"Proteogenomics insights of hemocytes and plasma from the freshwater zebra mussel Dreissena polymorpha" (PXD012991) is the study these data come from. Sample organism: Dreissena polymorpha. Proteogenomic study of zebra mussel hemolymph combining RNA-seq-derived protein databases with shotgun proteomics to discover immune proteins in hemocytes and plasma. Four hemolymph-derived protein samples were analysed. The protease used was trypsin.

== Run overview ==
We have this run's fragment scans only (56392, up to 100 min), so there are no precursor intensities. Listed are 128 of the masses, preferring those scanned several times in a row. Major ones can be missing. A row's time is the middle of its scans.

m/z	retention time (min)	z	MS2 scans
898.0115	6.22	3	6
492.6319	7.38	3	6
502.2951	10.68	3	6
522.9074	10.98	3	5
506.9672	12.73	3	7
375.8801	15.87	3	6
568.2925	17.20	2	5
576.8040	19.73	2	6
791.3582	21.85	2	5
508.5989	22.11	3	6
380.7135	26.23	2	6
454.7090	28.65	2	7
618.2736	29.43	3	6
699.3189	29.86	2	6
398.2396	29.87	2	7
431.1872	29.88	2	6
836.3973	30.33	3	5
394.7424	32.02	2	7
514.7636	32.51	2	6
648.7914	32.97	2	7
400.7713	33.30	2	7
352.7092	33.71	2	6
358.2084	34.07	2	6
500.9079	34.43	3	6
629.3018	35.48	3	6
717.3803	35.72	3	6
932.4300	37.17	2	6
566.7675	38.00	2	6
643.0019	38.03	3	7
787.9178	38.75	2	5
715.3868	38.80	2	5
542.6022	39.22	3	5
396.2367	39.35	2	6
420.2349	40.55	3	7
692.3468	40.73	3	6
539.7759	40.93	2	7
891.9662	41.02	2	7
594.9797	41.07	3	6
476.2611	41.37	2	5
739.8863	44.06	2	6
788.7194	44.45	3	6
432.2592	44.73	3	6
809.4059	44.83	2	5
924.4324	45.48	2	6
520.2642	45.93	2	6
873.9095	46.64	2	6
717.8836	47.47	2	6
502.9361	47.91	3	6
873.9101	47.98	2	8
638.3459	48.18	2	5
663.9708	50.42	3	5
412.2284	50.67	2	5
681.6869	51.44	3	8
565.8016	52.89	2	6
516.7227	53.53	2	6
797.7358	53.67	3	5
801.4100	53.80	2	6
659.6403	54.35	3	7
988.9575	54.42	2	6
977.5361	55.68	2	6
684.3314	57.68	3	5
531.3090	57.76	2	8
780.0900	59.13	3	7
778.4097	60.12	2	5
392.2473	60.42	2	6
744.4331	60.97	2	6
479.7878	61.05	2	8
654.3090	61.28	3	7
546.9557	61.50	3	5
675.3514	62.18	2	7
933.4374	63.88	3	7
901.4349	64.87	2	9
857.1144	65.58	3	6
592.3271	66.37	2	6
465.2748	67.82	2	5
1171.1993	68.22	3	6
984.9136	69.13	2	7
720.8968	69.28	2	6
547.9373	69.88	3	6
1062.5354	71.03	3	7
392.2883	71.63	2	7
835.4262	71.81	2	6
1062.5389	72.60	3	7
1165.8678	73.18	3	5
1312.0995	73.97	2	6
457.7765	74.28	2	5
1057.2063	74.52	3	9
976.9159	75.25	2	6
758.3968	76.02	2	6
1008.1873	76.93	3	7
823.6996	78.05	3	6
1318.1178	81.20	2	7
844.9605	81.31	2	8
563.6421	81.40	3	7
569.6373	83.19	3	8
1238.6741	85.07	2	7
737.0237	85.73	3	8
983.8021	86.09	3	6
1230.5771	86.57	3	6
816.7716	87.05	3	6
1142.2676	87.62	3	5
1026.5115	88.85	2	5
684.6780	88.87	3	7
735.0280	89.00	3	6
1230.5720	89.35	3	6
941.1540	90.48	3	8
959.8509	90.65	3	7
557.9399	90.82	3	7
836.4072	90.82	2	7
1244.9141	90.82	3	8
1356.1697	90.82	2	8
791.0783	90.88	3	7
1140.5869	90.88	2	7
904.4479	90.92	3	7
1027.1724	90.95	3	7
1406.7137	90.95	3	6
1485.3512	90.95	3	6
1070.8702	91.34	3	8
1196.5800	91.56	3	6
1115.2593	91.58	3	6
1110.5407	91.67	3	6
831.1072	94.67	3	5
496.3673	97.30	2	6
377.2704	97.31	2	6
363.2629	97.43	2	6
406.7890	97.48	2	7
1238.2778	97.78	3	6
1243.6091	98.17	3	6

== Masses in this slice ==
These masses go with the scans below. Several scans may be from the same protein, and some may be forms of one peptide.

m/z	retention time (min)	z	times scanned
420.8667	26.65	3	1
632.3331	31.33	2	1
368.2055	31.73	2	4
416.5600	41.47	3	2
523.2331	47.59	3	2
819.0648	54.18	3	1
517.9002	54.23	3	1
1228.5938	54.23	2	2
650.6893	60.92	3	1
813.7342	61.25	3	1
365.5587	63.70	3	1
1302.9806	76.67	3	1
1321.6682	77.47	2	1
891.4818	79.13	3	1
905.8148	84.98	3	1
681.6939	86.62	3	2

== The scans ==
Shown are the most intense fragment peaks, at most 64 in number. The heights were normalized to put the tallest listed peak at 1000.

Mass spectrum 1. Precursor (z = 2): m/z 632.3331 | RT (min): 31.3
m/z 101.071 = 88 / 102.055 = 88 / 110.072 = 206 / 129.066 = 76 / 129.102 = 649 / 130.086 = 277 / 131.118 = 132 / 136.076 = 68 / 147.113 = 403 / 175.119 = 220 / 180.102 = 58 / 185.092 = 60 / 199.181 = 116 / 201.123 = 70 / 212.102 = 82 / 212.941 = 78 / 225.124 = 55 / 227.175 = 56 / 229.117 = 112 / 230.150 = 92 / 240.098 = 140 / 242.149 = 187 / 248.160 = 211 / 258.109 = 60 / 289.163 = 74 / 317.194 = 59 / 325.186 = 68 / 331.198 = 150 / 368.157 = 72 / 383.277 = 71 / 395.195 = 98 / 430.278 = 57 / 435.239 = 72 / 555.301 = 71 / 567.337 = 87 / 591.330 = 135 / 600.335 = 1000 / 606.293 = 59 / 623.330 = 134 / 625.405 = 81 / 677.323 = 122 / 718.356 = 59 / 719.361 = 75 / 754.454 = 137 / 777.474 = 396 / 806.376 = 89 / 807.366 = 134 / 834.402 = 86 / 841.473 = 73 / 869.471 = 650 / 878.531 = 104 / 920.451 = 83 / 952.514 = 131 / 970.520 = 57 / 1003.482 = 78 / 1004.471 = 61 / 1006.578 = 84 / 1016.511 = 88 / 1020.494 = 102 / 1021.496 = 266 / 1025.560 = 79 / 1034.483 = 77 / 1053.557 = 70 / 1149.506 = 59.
Labelled peaks: 147.113 [y1], 248.160 [y2], 395.195 [y3], 227.175 [b2], 383.277 [b3], 625.405 [b5], 869.471 [b7], 435.239 [b7(2+)], 1016.511 [b8], 129.102 [y1-18], 130.086 [y1-17], 230.150 [y2-18], 331.198 [y3-64], 952.514 [b8-64], 1053.557 [b9-64], 199.181 [a2], 841.473 [a7], 600.335 [precursor-64(2+)], 623.330 [precursor-18(2+)], 102.055 [imm(E)]
Candidates, best first:
1. LIRLEEDM(+15.99)TK, 99%
From: Protein disulfide-isomerase (DPMN_032325, A0A9D4M3R1)
Likely also present: EQQTPLHIAAR [z=2] - 175.119 [y1], 258.109 [b2], 317.194 [y3], 430.278 [y4], 567.337 [y5], 777.474 [y7], 1006.578 [y9]

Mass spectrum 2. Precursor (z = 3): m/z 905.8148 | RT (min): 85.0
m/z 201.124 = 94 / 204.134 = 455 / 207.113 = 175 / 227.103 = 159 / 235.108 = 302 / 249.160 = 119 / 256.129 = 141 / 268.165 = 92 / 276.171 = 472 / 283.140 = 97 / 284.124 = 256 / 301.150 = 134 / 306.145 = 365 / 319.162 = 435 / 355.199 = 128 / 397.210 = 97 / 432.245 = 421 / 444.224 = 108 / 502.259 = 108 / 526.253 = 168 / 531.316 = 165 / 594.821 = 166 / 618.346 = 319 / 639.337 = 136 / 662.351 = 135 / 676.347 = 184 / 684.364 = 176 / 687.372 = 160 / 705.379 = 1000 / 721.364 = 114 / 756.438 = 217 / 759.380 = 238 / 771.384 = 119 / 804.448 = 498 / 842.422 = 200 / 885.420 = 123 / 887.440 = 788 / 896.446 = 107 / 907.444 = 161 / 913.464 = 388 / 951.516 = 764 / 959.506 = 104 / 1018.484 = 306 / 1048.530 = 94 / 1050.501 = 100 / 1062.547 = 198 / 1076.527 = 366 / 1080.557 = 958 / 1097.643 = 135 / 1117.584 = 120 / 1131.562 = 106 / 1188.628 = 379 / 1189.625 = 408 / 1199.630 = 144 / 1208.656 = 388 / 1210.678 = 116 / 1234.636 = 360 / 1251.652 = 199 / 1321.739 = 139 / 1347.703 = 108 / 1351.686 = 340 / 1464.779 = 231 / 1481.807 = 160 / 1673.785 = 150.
Labelled peaks: 204.134 [y2], 319.162 [y3], 432.245 [y4], 531.316 [y5], 618.346 [y6], 705.379 [y7], 804.448 [y8], 951.516 [y9], 1080.557 [y10], 1251.652 [y11], 276.171 [b2], 1117.584 [b10], 1188.628 [b11], 594.821 [b11(2+)], 1351.686 [b12], 676.347 [b12(2+)], 1464.779 [b13], 301.150 [y3-18], 687.372 [y7-18], 1062.547 [y10-18], 1234.636 [y11-17], 1347.703 [y12-17], 201.124 [int(LS)], 207.113 [int(AY-28)], 227.103 [int(PE)], 235.108 [int(AY)], 306.145 [int(AAY)], 355.199 [int(KPE)], 1189.625 [b11 M+1]
Candidates, best first:
1. FKPEKTDLSAAYIK(+43.01)EFVSSVLDGK, 90%
From: Protein disulfide-isomerase (DPMN_032325, A0A9D4M3R1)

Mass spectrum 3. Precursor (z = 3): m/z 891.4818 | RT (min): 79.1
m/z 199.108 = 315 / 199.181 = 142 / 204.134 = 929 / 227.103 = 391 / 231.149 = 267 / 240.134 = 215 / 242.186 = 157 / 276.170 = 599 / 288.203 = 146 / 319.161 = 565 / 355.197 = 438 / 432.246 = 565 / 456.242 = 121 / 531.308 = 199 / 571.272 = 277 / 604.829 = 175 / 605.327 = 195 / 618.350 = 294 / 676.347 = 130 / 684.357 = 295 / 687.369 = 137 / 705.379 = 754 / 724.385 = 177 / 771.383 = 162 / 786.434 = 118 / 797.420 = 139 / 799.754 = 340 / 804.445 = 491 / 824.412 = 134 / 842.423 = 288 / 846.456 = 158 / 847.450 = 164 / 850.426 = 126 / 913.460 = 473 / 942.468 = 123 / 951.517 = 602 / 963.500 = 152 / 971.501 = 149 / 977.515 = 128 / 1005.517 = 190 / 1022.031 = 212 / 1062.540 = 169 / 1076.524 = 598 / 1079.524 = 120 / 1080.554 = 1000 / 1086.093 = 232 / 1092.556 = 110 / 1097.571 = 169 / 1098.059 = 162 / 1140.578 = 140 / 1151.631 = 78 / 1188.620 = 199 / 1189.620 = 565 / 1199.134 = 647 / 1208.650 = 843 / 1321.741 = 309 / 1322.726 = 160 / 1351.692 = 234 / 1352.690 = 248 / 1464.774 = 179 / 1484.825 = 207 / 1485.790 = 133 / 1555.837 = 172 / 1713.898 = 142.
Against scan 2, this peptide measures about 43.00 Da lighter. Recurring here: that scan's y3, y4, y5, y6, y7, y8, y9 and y10. Shifted by that mass: scan 2's y11 to 1208.650.
Labelled peaks: 204.134 [y2], 319.161 [y3], 432.246 [y4], 531.308 [y5], 618.350 [y6], 705.379 [y7], 804.445 [y8], 951.517 [y9], 1080.554 [y10], 1208.650 [y11], 604.829 [y11(2+)], 1321.741 [y12], 1555.837 [y14], 1713.898 [y16], 971.501 [y18(2+)], 1022.031 [y19(2+)], 1086.093 [y20(2+)], 1199.134 [y22(2+)], 799.754 [y22(3+)], 276.170 [b2], 1188.620 [b11], 1351.692 [b12], 676.347 [b12(2+)], 1464.774 [b13], 687.369 [y7-18], 786.434 [y8-18], 1062.540 [y10-18], 724.385 [b13-17(2+)], 199.108 [int(PE-28)], 227.103 [int(PE)], 242.186 [int(IK)], 355.197 [int(KPE)], 456.242 [int(PEKT)], 571.272 [int(PEKTD)], 684.357 [int(PEKTDL)], 605.327 [y11(2+) M+1], 1352.690 [b12 M+1]
Candidates, best first:
1. FKPEKTDLSAAYIKEFVSSVLDGK, 99%
From: Protein disulfide-isomerase (DPMN_032325, A0A9D4M3R1)

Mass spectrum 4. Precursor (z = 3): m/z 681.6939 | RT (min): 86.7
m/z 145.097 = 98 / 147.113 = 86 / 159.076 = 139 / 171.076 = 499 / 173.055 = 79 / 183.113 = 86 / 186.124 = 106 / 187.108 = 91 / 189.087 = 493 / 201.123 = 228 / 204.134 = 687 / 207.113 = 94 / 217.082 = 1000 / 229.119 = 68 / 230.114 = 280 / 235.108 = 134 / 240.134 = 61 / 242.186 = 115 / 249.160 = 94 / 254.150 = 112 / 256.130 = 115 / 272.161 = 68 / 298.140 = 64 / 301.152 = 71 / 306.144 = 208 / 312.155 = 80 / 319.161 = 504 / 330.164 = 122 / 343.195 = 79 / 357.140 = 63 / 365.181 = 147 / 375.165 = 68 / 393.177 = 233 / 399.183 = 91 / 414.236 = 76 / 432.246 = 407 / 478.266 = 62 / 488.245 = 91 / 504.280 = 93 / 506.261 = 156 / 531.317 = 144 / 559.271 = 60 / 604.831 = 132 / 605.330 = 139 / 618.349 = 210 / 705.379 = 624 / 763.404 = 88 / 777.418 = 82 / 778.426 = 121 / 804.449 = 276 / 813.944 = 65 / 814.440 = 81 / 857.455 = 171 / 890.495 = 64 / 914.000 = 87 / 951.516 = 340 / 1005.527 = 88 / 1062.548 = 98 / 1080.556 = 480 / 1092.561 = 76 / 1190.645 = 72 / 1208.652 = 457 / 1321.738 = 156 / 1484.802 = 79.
Compared with scan 3, the neutral mass is about 629.36 Da lighter. Recurring here: that scan's y6, y7, y8, y9, y10, y11, y11(2+) and y12.
Labelled peaks: 147.113 [y1], 204.134 [y2], 319.161 [y3], 432.246 [y4], 531.317 [y5], 618.349 [y6], 705.379 [y7], 804.449 [y8], 951.516 [y9], 1080.556 [y10], 1208.652 [y11], 604.831 [y11(2+)], 1321.738 [y12], 1484.802 [y13], 778.426 [y14(2+)], 813.944 [y15(2+)], 857.455 [y16(2+)], 914.000 [y17(2+)], 217.082 [b2], 330.164 [b3], 559.271 [b6], 1092.561 [b10], 186.124 [y2-18], 187.108 [y2-17], 301.152 [y3-18], 414.236 [y4-18], 1062.548 [y10-18], 1190.645 [y11-18], 312.155 [b3-18], 189.087 [a2], 159.076 [int(SA)], 173.055 [int(DG)], 183.113 [int(LS-18)], 201.123 [int(LS)], 207.113 [int(AY-28)], 229.119 [int(DL)], 230.114 [int(SAA)], 235.108 [int(AY)], 242.186 [int(IK)], 254.150 [int(LSA-18)], 272.161 [int(LSA)], 306.144 [int(AAY)], 343.195 [int(LSAA)], 393.177 [int(SAAY)], 504.280 [int(KEFV)], 605.330 [y11(2+) M+1], 814.440 [y15(2+) M+1]
Candidates, best first:
1. TDLSAAYIKEFVSSVLDGK, 99%
From: Protein disulfide-isomerase (DPMN_032325, A0A9D4M3R1)

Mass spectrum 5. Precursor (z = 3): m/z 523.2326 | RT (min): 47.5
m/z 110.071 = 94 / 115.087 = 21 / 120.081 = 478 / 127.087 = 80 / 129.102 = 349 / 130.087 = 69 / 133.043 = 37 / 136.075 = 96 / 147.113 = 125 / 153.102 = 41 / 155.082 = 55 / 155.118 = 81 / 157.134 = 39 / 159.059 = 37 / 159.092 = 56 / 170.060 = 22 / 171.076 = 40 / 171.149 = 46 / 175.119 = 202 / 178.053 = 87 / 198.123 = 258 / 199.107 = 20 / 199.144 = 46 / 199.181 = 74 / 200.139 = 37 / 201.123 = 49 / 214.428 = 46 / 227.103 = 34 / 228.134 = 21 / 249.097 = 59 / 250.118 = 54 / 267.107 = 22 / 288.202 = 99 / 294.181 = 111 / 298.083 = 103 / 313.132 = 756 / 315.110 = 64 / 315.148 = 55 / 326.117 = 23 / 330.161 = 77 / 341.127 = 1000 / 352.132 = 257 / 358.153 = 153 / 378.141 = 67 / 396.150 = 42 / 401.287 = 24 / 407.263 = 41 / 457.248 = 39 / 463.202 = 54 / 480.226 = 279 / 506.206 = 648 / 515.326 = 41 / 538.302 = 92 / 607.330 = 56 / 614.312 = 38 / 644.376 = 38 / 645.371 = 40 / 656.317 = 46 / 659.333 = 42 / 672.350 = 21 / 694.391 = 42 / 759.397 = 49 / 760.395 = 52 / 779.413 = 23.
Labelled peaks: 147.113 [y1], 294.181 [y2], 407.263 [y3], 538.302 [y4], 694.391 [y6], 267.107 [b2], 396.150 [b3], 129.102 [y1-18], 130.087 [y1-17], 249.097 [b2-18], 378.141 [b3-18], 110.071 [imm(H)], 120.081 [imm(F)]
Candidates, best first:
1. EHEM(+15.99)ESDGVMLFK, 99%
From: Protein disulfide-isomerase (DPMN_032325, A0A9D4M3R1)

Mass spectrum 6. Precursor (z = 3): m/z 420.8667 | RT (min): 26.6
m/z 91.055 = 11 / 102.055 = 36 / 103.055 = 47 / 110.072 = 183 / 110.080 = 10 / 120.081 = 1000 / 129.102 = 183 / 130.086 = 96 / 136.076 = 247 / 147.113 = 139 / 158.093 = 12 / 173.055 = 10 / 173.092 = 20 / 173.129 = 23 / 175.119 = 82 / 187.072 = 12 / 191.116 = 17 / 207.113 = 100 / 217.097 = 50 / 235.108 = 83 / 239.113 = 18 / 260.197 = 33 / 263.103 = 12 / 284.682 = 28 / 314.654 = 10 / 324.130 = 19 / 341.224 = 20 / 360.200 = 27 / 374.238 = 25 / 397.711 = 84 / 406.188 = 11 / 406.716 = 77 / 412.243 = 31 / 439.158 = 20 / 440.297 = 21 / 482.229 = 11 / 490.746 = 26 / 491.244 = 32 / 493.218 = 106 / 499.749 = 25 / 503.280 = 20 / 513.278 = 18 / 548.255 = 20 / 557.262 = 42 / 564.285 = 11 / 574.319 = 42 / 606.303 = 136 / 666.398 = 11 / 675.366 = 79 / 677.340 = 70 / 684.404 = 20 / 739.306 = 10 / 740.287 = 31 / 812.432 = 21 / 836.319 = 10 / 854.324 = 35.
Labelled peaks: 147.113 [y1], 260.197 [y2], 374.238 [y3], 503.280 [y4], 574.319 [y5], 675.366 [y6], 812.432 [y7], 406.716 [y7(2+)], 499.749 [y9(2+)], 557.262 [y10(2+)], 263.103 [b2], 129.102 [y1-18], 130.086 [y1-17], 397.711 [y7-18(2+)], 490.746 [y9-18(2+)], 548.255 [y10-18(2+)], 235.108 [a2], 173.055 [int(DG)], 173.092 [int(TA)], 187.072 [int(GE)], 239.113 [int(HT)], 324.130 [int(GEH)], 439.158 [int(DGEH)], 102.055 [imm(E)], 110.072 [imm(H)], 120.081 [imm(F)]
Candidates, best first:
1. FDGEHTAENLK, 99%
From: Protein disulfide-isomerase (DPMN_032325, A0A9D4M3R1)

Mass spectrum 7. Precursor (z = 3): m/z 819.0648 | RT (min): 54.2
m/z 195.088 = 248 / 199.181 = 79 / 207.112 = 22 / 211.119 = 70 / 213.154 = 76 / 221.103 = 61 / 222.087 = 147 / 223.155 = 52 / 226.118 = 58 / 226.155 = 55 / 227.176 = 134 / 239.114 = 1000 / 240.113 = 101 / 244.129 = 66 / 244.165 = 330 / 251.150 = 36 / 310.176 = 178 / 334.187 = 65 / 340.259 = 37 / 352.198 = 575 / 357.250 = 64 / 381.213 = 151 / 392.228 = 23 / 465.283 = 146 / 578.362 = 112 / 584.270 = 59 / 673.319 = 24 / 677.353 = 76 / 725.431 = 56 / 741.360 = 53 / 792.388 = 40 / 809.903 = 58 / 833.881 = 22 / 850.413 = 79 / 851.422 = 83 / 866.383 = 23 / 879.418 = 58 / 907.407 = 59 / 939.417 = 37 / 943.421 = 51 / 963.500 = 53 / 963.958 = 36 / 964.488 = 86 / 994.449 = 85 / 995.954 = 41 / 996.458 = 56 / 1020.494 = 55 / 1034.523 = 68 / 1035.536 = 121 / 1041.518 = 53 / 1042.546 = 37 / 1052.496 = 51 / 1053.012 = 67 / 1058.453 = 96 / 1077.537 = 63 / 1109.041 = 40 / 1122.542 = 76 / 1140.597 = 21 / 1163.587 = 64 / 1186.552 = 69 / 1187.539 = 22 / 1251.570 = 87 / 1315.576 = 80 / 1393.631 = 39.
Labelled peaks: 310.176 [y2], 381.213 [y3], 741.360 [y6], 943.421 [y8], 1058.453 [y9], 1186.552 [y10], 1315.576 [y11], 939.417 [y16(2+)], 995.954 [y17(2+)], 1052.496 [y18(2+)], 1109.041 [y19(2+)], 239.114 [b2], 352.198 [b3], 465.283 [b4], 578.362 [b5], 725.431 [b6], 1041.518 [b9], 1140.597 [b10], 792.388 [y7-64], 879.418 [y8-64], 994.449 [y9-64], 1122.542 [y10-64], 963.958 [y17-64(2+)], 1020.494 [y18-64(2+)], 221.103 [b2-18], 334.187 [b3-18], 211.119 [a2], 199.181 [int(IL-28)], 223.155 [int(HI-28)], 227.176 [int(IL)], 244.129 [int(KD)], 251.150 [int(HI)], 340.259 [int(ILL)], 996.458 [y17(2+) M+1]
Candidates, best first:
1. THILLFSDNVEKDSDNM(+15.99)VAYK, 99%
From: Protein disulfide-isomerase (DPMN_032325, A0A9D4M3R1)
Likely also present: ETDKQALGC(+57.02)FELPK [z=2] - 244.165 [y2], 357.250 [y3], 673.319 [b6], 850.413 [y7], 963.500 [y8]

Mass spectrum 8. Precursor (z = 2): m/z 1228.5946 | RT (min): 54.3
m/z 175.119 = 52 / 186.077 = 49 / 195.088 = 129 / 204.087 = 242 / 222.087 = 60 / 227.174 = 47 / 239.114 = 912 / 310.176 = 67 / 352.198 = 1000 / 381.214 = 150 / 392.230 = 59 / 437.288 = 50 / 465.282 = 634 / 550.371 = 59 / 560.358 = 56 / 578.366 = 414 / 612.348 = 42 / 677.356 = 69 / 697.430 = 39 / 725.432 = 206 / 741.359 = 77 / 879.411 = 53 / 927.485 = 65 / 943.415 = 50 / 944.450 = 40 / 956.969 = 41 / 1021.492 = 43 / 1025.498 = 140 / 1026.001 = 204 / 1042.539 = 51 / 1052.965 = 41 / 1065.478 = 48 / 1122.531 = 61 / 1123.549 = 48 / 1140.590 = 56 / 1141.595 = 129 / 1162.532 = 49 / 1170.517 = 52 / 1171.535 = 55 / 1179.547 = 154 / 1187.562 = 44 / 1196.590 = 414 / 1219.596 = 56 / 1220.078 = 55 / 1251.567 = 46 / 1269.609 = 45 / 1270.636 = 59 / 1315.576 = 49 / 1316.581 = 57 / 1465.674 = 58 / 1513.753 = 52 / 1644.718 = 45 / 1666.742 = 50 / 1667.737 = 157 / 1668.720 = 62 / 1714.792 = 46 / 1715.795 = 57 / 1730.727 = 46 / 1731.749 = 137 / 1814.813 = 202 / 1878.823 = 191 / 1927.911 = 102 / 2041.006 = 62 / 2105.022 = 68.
Relative to scan 7, this peptide measures about 1.00 Da heavier. Recurring here: scan 7's b4, b5, b6, y2, y3, y6, y8 and y11. Moved by the same mass: that scan's b9 to 1042.539, b10 to 1141.595.
Labelled peaks: 310.176 [y2], 381.214 [y3], 741.359 [y6], 943.415 [y8], 1315.576 [y11], 1644.718 [y14], 1731.749 [y15], 1878.823 [y16], 239.114 [b2], 352.198 [b3], 465.282 [b4], 578.366 [b5], 725.432 [b6], 927.485 [b8], 1042.539 [b9], 1141.595 [b10], 1270.636 [b11], 1513.753 [b13], 1715.795 [b15], 1465.674 [y13-64], 1667.737 [y15-64], 1814.813 [y16-64], 560.358 [b5-18], 1025.498 [b9-17], 1065.478 [b19-17(2+)], 437.288 [a4], 550.371 [a5], 1196.590 [precursor-64(2+)], 1219.596 [precursor-18(2+)], 1220.078 [precursor-17(2+)], 227.174 [int(IL)], 1316.581 [y11 M+1]
Candidates, best first:
1. THILLFSDN(+0.98)VEKDSDNM(+15.99)VAYK, 95%
From: Protein disulfide-isomerase (DPMN_032325, A0A9D4M3R1)

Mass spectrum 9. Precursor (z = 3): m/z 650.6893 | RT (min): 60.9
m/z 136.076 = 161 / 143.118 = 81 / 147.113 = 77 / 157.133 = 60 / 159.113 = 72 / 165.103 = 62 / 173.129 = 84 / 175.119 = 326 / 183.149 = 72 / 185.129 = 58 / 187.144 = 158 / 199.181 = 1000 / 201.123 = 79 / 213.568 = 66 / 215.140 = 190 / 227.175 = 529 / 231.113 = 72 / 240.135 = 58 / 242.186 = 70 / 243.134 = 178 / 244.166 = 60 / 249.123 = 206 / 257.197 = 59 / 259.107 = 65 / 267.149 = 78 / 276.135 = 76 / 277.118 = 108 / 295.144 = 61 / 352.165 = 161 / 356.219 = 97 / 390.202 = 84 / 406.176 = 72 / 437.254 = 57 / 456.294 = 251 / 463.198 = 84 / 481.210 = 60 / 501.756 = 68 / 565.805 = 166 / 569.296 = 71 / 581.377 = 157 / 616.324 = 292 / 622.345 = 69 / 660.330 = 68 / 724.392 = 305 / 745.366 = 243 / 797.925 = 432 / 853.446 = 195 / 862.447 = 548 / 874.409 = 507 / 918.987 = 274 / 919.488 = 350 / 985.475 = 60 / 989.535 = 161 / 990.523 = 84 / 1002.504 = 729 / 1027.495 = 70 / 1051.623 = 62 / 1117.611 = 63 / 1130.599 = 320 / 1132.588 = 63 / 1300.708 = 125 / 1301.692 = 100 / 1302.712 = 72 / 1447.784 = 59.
Labelled peaks: 175.119 [y1], 456.294 [y4], 616.324 [y5], 745.366 [y6], 874.409 [y7], 1002.504 [y8], 501.756 [y8(2+)], 1130.599 [y9], 565.805 [y9(2+)], 622.345 [y10(2+)], 1300.708 [y11], 1447.784 [y12], 724.392 [y12(2+)], 797.925 [y13(2+)], 862.447 [y14(2+)], 918.987 [y15(2+)], 227.175 [b2], 356.219 [b3], 985.475 [y8-17], 853.446 [y14-18(2+)], 199.181 [a2], 157.133 [int(AI-28)], 185.129 [int(AI)], 215.140 [int(LE-28)], 242.186 [int(LK)], 243.134 [int(LE)], 249.123 [int(EF-28)], 257.197 [int(KK)], 259.107 [int(EF-18)], 267.149 [int(FF-28)], 277.118 [int(EF)], 295.144 [int(FF)], 352.165 [int(FFG)], 390.202 [int(LEF)], 481.210 [int(EFFG)], 919.488 [y15(2+) M+1]
Candidates, best first:
1. ILEFFGLKKEEC(+57.02)PAIR, 99%
From: Protein disulfide-isomerase (DPMN_032325, A0A9D4M3R1)

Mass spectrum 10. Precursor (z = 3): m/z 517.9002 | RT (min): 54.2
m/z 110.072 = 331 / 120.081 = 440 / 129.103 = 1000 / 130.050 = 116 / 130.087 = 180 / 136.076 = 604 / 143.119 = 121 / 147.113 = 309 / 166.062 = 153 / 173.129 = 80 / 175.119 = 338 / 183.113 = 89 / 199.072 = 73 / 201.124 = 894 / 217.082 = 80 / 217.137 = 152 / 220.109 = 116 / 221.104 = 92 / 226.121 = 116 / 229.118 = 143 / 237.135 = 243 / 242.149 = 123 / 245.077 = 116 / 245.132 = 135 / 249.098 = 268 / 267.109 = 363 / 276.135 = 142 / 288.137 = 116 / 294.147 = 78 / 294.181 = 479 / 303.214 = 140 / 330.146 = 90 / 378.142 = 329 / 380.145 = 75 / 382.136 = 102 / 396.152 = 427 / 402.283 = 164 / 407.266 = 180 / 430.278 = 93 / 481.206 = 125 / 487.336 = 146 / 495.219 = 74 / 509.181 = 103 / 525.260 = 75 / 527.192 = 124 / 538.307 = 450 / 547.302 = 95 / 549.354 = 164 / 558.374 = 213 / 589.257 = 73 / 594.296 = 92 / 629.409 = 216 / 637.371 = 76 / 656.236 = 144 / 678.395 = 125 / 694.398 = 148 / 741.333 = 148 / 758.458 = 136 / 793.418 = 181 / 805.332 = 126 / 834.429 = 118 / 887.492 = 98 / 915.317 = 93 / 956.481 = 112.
Relative to scan 5, the neutral mass is about 16.00 Da lighter. Recurring here: scan 5's b2, b3, y1, y2, y3, y4 and y6.
Labelled peaks: 147.113 [y1], 294.181 [y2], 407.266 [y3], 538.307 [y4], 637.371 [y5], 694.398 [y6], 267.109 [b2], 396.152 [b3], 527.192 [b4], 656.236 [b5], 915.317 [b8], 129.103 [y1-18], 130.087 [y1-17], 249.098 [b2-18], 378.142 [b3-18], 509.181 [b4-18], 288.137 [int(GVM)], 110.072 [imm(H)], 120.081 [imm(F)]
Candidates, best first:
1. EHEMESDGVMLFK, 99%
From: Protein disulfide-isomerase (DPMN_032325, A0A9D4M3R1)

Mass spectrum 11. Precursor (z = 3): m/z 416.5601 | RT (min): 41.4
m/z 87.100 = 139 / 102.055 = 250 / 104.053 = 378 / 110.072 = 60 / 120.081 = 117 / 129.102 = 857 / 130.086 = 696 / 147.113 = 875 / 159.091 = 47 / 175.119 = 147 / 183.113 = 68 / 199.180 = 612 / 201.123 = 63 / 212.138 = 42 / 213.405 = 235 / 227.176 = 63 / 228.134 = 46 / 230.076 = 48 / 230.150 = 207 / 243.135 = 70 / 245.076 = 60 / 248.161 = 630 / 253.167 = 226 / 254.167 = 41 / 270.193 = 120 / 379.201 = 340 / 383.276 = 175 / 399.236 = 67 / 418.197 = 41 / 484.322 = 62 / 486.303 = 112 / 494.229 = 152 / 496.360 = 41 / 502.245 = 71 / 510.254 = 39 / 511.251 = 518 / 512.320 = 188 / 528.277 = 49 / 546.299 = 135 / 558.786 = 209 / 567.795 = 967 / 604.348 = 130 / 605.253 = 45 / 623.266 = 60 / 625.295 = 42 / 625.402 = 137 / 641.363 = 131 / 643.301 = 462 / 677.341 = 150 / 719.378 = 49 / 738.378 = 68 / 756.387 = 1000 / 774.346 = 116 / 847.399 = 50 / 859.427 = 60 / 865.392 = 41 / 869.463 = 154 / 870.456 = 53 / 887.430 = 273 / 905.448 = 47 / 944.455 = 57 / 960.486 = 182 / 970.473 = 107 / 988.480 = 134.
Against scan 1, this peptide measures about 15.99 Da lighter. The peaks in common include scan 1's b2, b3, b5, b7, y1 and y2. Shifted by that mass: that scan's y3 to 379.201.
Labelled peaks: 147.113 [y1], 248.161 [y2], 379.201 [y3], 494.229 [y4], 623.266 [y5], 865.392 [y7], 511.251 [y8(2+)], 567.795 [y9(2+)], 227.176 [b2], 383.276 [b3], 496.360 [b4], 625.402 [b5], 869.463 [b7], 129.102 [y1-18], 130.086 [y1-17], 230.150 [y2-18], 605.253 [y5-18], 502.245 [y8-18(2+)], 558.786 [y9-18(2+)], 199.180 [a2], 243.135 [int(LE)], 245.076 [int(ED)], 270.193 [int(IR)], 399.236 [int(RLE)], 512.320 [int(IRLE)], 528.277 [int(RLEE)], 102.055 [imm(E)], 104.053 [imm(M)]
Candidates, best first:
1. LIRLEEDMTK, 99%
From: Protein disulfide-isomerase (DPMN_032325, A0A9D4M3R1)

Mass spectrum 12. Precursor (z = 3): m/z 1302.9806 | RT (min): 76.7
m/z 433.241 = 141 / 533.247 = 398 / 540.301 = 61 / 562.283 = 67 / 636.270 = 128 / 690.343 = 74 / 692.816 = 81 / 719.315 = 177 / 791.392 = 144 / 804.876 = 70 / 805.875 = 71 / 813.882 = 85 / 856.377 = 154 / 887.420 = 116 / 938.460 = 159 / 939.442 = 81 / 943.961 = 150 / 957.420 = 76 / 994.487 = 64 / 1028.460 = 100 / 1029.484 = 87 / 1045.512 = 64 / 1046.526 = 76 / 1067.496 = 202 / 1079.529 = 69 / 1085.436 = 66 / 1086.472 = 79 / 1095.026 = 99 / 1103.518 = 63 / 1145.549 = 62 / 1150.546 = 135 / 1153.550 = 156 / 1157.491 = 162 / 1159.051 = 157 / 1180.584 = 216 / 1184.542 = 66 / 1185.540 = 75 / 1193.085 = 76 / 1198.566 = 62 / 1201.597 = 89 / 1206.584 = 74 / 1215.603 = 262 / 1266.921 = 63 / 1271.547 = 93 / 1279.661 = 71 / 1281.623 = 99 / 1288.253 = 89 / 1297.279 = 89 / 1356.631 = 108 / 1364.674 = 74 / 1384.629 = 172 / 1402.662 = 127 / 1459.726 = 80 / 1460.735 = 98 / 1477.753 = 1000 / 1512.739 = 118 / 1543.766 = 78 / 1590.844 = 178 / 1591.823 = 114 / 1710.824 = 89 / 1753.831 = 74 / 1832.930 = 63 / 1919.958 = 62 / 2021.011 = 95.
Labelled peaks: 433.241 [y4], 562.283 [y5], 690.343 [y6], 791.392 [y7], 938.460 [y8], 1067.496 [y9], 1180.584 [y10], 1279.661 [y11], 1477.753 [y13], 1590.844 [y14], 1832.930 [y16], 1919.958 [y17], 2021.011 [y18], 533.247 [b4], 719.315 [b6], 856.377 [b7], 957.420 [b8], 1028.460 [b9], 1157.491 [b10], 1271.547 [b11], 636.270 [b11(2+)], 1384.629 [b12], 692.816 [b12(2+)], 1512.739 [b13], 813.882 [b14(2+)], 887.420 [b15(2+)], 943.961 [b16(2+)], 994.487 [b17(2+)], 1095.026 [b19(2+)], 1159.051 [b20(2+)], 1215.603 [b21(2+)], 1459.726 [y13-18], 1460.735 [y13-17], 804.876 [b14-18(2+)], 1029.484 [b18-17(2+)], 1150.546 [b20-17(2+)], 1206.584 [b21-18(2+)], 1356.631 [a12], 540.301 [int(PTVIE)]
Candidates, best first:
1. NRFDGEHTAENLKNFITSNQLPTVIEFTQESAQK, 99%
From: Protein disulfide-isomerase (DPMN_032325, A0A9D4M3R1)

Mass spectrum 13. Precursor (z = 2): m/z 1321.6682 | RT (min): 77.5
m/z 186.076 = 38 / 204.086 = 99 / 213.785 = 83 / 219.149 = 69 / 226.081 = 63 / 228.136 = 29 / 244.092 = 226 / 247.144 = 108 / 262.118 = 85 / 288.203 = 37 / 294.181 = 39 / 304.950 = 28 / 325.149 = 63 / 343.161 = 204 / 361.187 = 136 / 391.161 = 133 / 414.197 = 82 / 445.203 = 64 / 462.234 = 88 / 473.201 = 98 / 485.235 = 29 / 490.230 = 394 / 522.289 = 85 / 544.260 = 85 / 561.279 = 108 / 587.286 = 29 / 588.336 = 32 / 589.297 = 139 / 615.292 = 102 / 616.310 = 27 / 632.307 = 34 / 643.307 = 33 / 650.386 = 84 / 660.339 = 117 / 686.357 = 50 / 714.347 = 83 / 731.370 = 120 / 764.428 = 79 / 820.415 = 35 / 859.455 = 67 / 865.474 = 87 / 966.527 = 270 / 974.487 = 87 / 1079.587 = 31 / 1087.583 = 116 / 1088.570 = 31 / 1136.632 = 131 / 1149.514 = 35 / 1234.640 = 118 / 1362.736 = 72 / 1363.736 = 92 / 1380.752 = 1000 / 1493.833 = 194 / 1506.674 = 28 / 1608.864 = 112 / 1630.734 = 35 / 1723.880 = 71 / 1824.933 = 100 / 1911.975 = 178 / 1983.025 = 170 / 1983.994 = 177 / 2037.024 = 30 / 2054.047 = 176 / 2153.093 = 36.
Labelled peaks: 294.181 [y2], 522.289 [y4], 650.386 [y5], 764.428 [y6], 865.474 [y7], 966.527 [y8], 1136.632 [y10], 1380.752 [y12], 1493.833 [y13], 1608.864 [y14], 1723.880 [y15], 1824.933 [y16], 1911.975 [y17], 1983.025 [y18], 2054.047 [y19], 2153.093 [y20], 247.144 [b2], 361.187 [b3], 490.230 [b4], 589.297 [b5], 660.339 [b6], 731.370 [b7], 1149.514 [b11], 1362.736 [y12-18], 1363.736 [y12-17], 2037.024 [y19-17], 473.201 [b4-17], 643.307 [b6-17], 714.347 [b7-17], 219.149 [a2], 462.234 [a4], 226.081 [int(NE-18)], 244.092 [int(NE)], 262.118 [int(FN)], 325.149 [int(NEV-18)], 343.161 [int(NEV)], 391.161 [int(FNE)], 414.197 [int(NEVA)]
Candidates, best first:
1. VFNEVAASTDDIPFGITTNKDLFK, 99%
From: Protein disulfide-isomerase (DPMN_032325, A0A9D4M3R1)

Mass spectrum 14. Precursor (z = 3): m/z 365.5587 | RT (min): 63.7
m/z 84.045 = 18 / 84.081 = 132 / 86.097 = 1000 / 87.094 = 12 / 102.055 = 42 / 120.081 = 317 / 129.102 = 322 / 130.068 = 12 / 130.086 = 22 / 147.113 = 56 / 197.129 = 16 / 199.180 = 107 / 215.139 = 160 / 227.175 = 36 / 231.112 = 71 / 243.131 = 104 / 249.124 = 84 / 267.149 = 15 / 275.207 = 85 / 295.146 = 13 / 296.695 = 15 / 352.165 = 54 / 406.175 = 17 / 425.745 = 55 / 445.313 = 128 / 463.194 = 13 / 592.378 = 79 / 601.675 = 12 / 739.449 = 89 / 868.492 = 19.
Compared with scan 9, the neutral mass is about 855.39 Da lighter. Shared peaks include that scan's b2. Moved by the same mass, divided by the ion's charge: scan 9's y8 to 147.113 (y1 here), y9 to 275.207 (y2 here), y11 to 445.313 (y4 here), y12 to 592.378 (y5 here), y12(2+) to 296.695 (y5(2+) here).
Labelled peaks: 147.113 [y1], 275.207 [y2], 445.313 [y4], 592.378 [y5], 296.695 [y5(2+)], 739.449 [y6], 868.492 [y7], 227.175 [b2], 129.102 [y1-18], 130.086 [y1-17], 425.745 [y7-18(2+)], 199.180 [a2], 215.139 [int(LE-28)], 243.131 [int(LE)], 267.149 [int(FF-28)], 295.146 [int(FF)], 352.165 [int(FFG)], 84.045 [imm(E-18)], 84.081 [imm(K-17)], 86.097 [imm(L/I)], 102.055 [imm(E)], 120.081 [imm(F)]
Candidates, best first:
1. ILEFFGLKK, 99%
From: Protein disulfide-isomerase (DPMN_032325, A0A9D4M3R1)

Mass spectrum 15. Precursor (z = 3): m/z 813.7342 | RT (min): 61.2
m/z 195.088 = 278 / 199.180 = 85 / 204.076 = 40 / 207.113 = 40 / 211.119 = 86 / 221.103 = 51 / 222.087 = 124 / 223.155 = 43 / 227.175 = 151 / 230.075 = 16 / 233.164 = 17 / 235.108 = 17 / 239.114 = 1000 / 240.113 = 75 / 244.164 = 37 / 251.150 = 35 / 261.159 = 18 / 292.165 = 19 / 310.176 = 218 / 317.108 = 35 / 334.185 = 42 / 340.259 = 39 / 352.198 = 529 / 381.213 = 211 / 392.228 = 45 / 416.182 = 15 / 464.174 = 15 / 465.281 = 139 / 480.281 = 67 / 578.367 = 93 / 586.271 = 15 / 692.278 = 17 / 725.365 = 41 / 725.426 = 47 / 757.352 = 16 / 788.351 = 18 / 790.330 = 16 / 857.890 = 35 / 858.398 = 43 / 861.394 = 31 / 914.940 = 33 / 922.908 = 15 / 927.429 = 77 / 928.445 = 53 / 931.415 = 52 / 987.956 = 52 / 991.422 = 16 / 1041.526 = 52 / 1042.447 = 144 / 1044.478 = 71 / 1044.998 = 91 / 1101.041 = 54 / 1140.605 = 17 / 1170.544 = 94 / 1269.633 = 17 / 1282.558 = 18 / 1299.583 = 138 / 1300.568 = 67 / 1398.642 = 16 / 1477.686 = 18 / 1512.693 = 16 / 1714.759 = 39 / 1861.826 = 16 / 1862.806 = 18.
Compared with scan 7, this peptide measures about 15.99 Da lighter. Recurring here: scan 7's b3, b4, b5, b6, b9, b10, y2 and y3. Moved by the same mass: scan 7's y6 to 725.365, y8 to 927.429, y9 to 1042.447, y10 to 1170.544, y11 to 1299.583.
Labelled peaks: 310.176 [y2], 381.213 [y3], 480.281 [y4], 725.365 [y6], 927.429 [y8], 1042.447 [y9], 1170.544 [y10], 1299.583 [y11], 1398.642 [y12], 1512.693 [y13], 1714.759 [y15], 857.890 [y15(2+)], 1861.826 [y16], 931.415 [y16(2+)], 987.956 [y17(2+)], 1101.041 [y19(2+)], 239.114 [b2], 352.198 [b3], 465.281 [b4], 578.367 [b5], 725.426 [b6], 1041.526 [b9], 1140.605 [b10], 1269.633 [b11], 914.940 [b16(2+)], 292.165 [y2-18], 1282.558 [y11-17], 922.908 [y16-17(2+)], 221.103 [b2-18], 334.185 [b3-18], 211.119 [a2], 199.180 [int(IL-28)], 207.113 [int(FS-28)], 223.155 [int(HI-28)], 227.175 [int(IL)], 230.075 [int(DN)], 233.164 [int(LF-28)], 235.108 [int(FS)], 251.150 [int(HI)], 261.159 [int(LF)], 317.108 [int(SDN)], 340.259 [int(ILL)], 464.174 [int(FSDN)], 858.398 [y15(2+) M+1]
Candidates, best first:
1. THILLFSDNVEKDSDNMVAYK, 99%
From: Protein disulfide-isomerase (DPMN_032325, A0A9D4M3R1)

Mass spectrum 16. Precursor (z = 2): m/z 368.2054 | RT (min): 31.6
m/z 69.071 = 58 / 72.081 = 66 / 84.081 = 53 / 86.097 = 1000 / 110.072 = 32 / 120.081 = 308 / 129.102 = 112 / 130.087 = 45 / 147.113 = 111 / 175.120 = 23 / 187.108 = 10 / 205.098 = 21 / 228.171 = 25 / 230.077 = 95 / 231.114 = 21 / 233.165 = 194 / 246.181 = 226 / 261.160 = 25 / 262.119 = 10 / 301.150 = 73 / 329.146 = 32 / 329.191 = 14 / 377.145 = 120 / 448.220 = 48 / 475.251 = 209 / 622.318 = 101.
Labelled peaks: 147.113 [y1], 246.181 [y2], 475.251 [y5], 622.318 [y6], 261.160 [b2], 129.102 [y1-18], 130.087 [y1-17], 228.171 [y2-18], 233.165 [a2], 205.098 [int(FG)], 230.077 [int(GGD)], 262.119 [int(FGG)], 329.146 [int(GGDV)], 377.145 [int(FGGD)], 72.081 [imm(V)], 84.081 [imm(K-17)], 86.097 [imm(L/I)], 120.081 [imm(F)]
Candidates, best first:
1. IFGGDVK, 95%
From: Protein disulfide-isomerase (DPMN_032325, A0A9D4M3R1)

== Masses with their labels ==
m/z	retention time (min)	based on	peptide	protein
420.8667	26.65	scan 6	FDGEHTAENLK	Protein disulfide-isomerase (A0A9D4M3R1)
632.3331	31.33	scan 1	LIRLEEDM(+15.99)TK	Protein disulfide-isomerase (A0A9D4M3R1)
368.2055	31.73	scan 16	IFGGDVK	Protein disulfide-isomerase (A0A9D4M3R1)
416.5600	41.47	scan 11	LIRLEEDMTK	Protein disulfide-isomerase (A0A9D4M3R1)
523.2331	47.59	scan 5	EHEM(+15.99)ESDGVMLFK	Protein disulfide-isomerase (A0A9D4M3R1)
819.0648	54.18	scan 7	THILLFSDNVEKDSDNM(+15.99)VAYK	Protein disulfide-isomerase (A0A9D4M3R1)
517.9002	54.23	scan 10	EHEMESDGVMLFK	Protein disulfide-isomerase (A0A9D4M3R1)
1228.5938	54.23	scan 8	THILLFSDN(+0.98)VEKDSDNM(+15.99)VAYK	Protein disulfide-isomerase (A0A9D4M3R1)
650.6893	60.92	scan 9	ILEFFGLKKEEC(+57.02)PAIR	Protein disulfide-isomerase (A0A9D4M3R1)
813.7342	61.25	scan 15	THILLFSDNVEKDSDNMVAYK	Protein disulfide-isomerase (A0A9D4M3R1)
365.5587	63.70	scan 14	ILEFFGLKK	Protein disulfide-isomerase (A0A9D4M3R1)
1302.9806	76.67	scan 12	NRFDGEHTAENLKNFITSNQLPTVIEFTQESAQK	Protein disulfide-isomerase (A0A9D4M3R1)
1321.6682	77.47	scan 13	VFNEVAASTDDIPFGITTNKDLFK	Protein disulfide-isomerase (A0A9D4M3R1)
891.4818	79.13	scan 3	FKPEKTDLSAAYIKEFVSSVLDGK	Protein disulfide-isomerase (A0A9D4M3R1)
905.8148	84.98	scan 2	FKPEKTDLSAAYIK(+43.01)EFVSSVLDGK	Protein disulfide-isomerase (A0A9D4M3R1)
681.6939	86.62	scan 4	TDLSAAYIKEFVSSVLDGK	Protein disulfide-isomerase (A0A9D4M3R1)

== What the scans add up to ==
- Scans 1, 2, 3, 4, 5, 6, 7, 8, 9, 10, 11, 12, 13, 14, 15 and 16: 11 peptides of Protein disulfide-isomerase (DPMN_032325, A0A9D4M3R1). These scans cover residues 168-204, 211-272 and 297-346 of its 505 residues.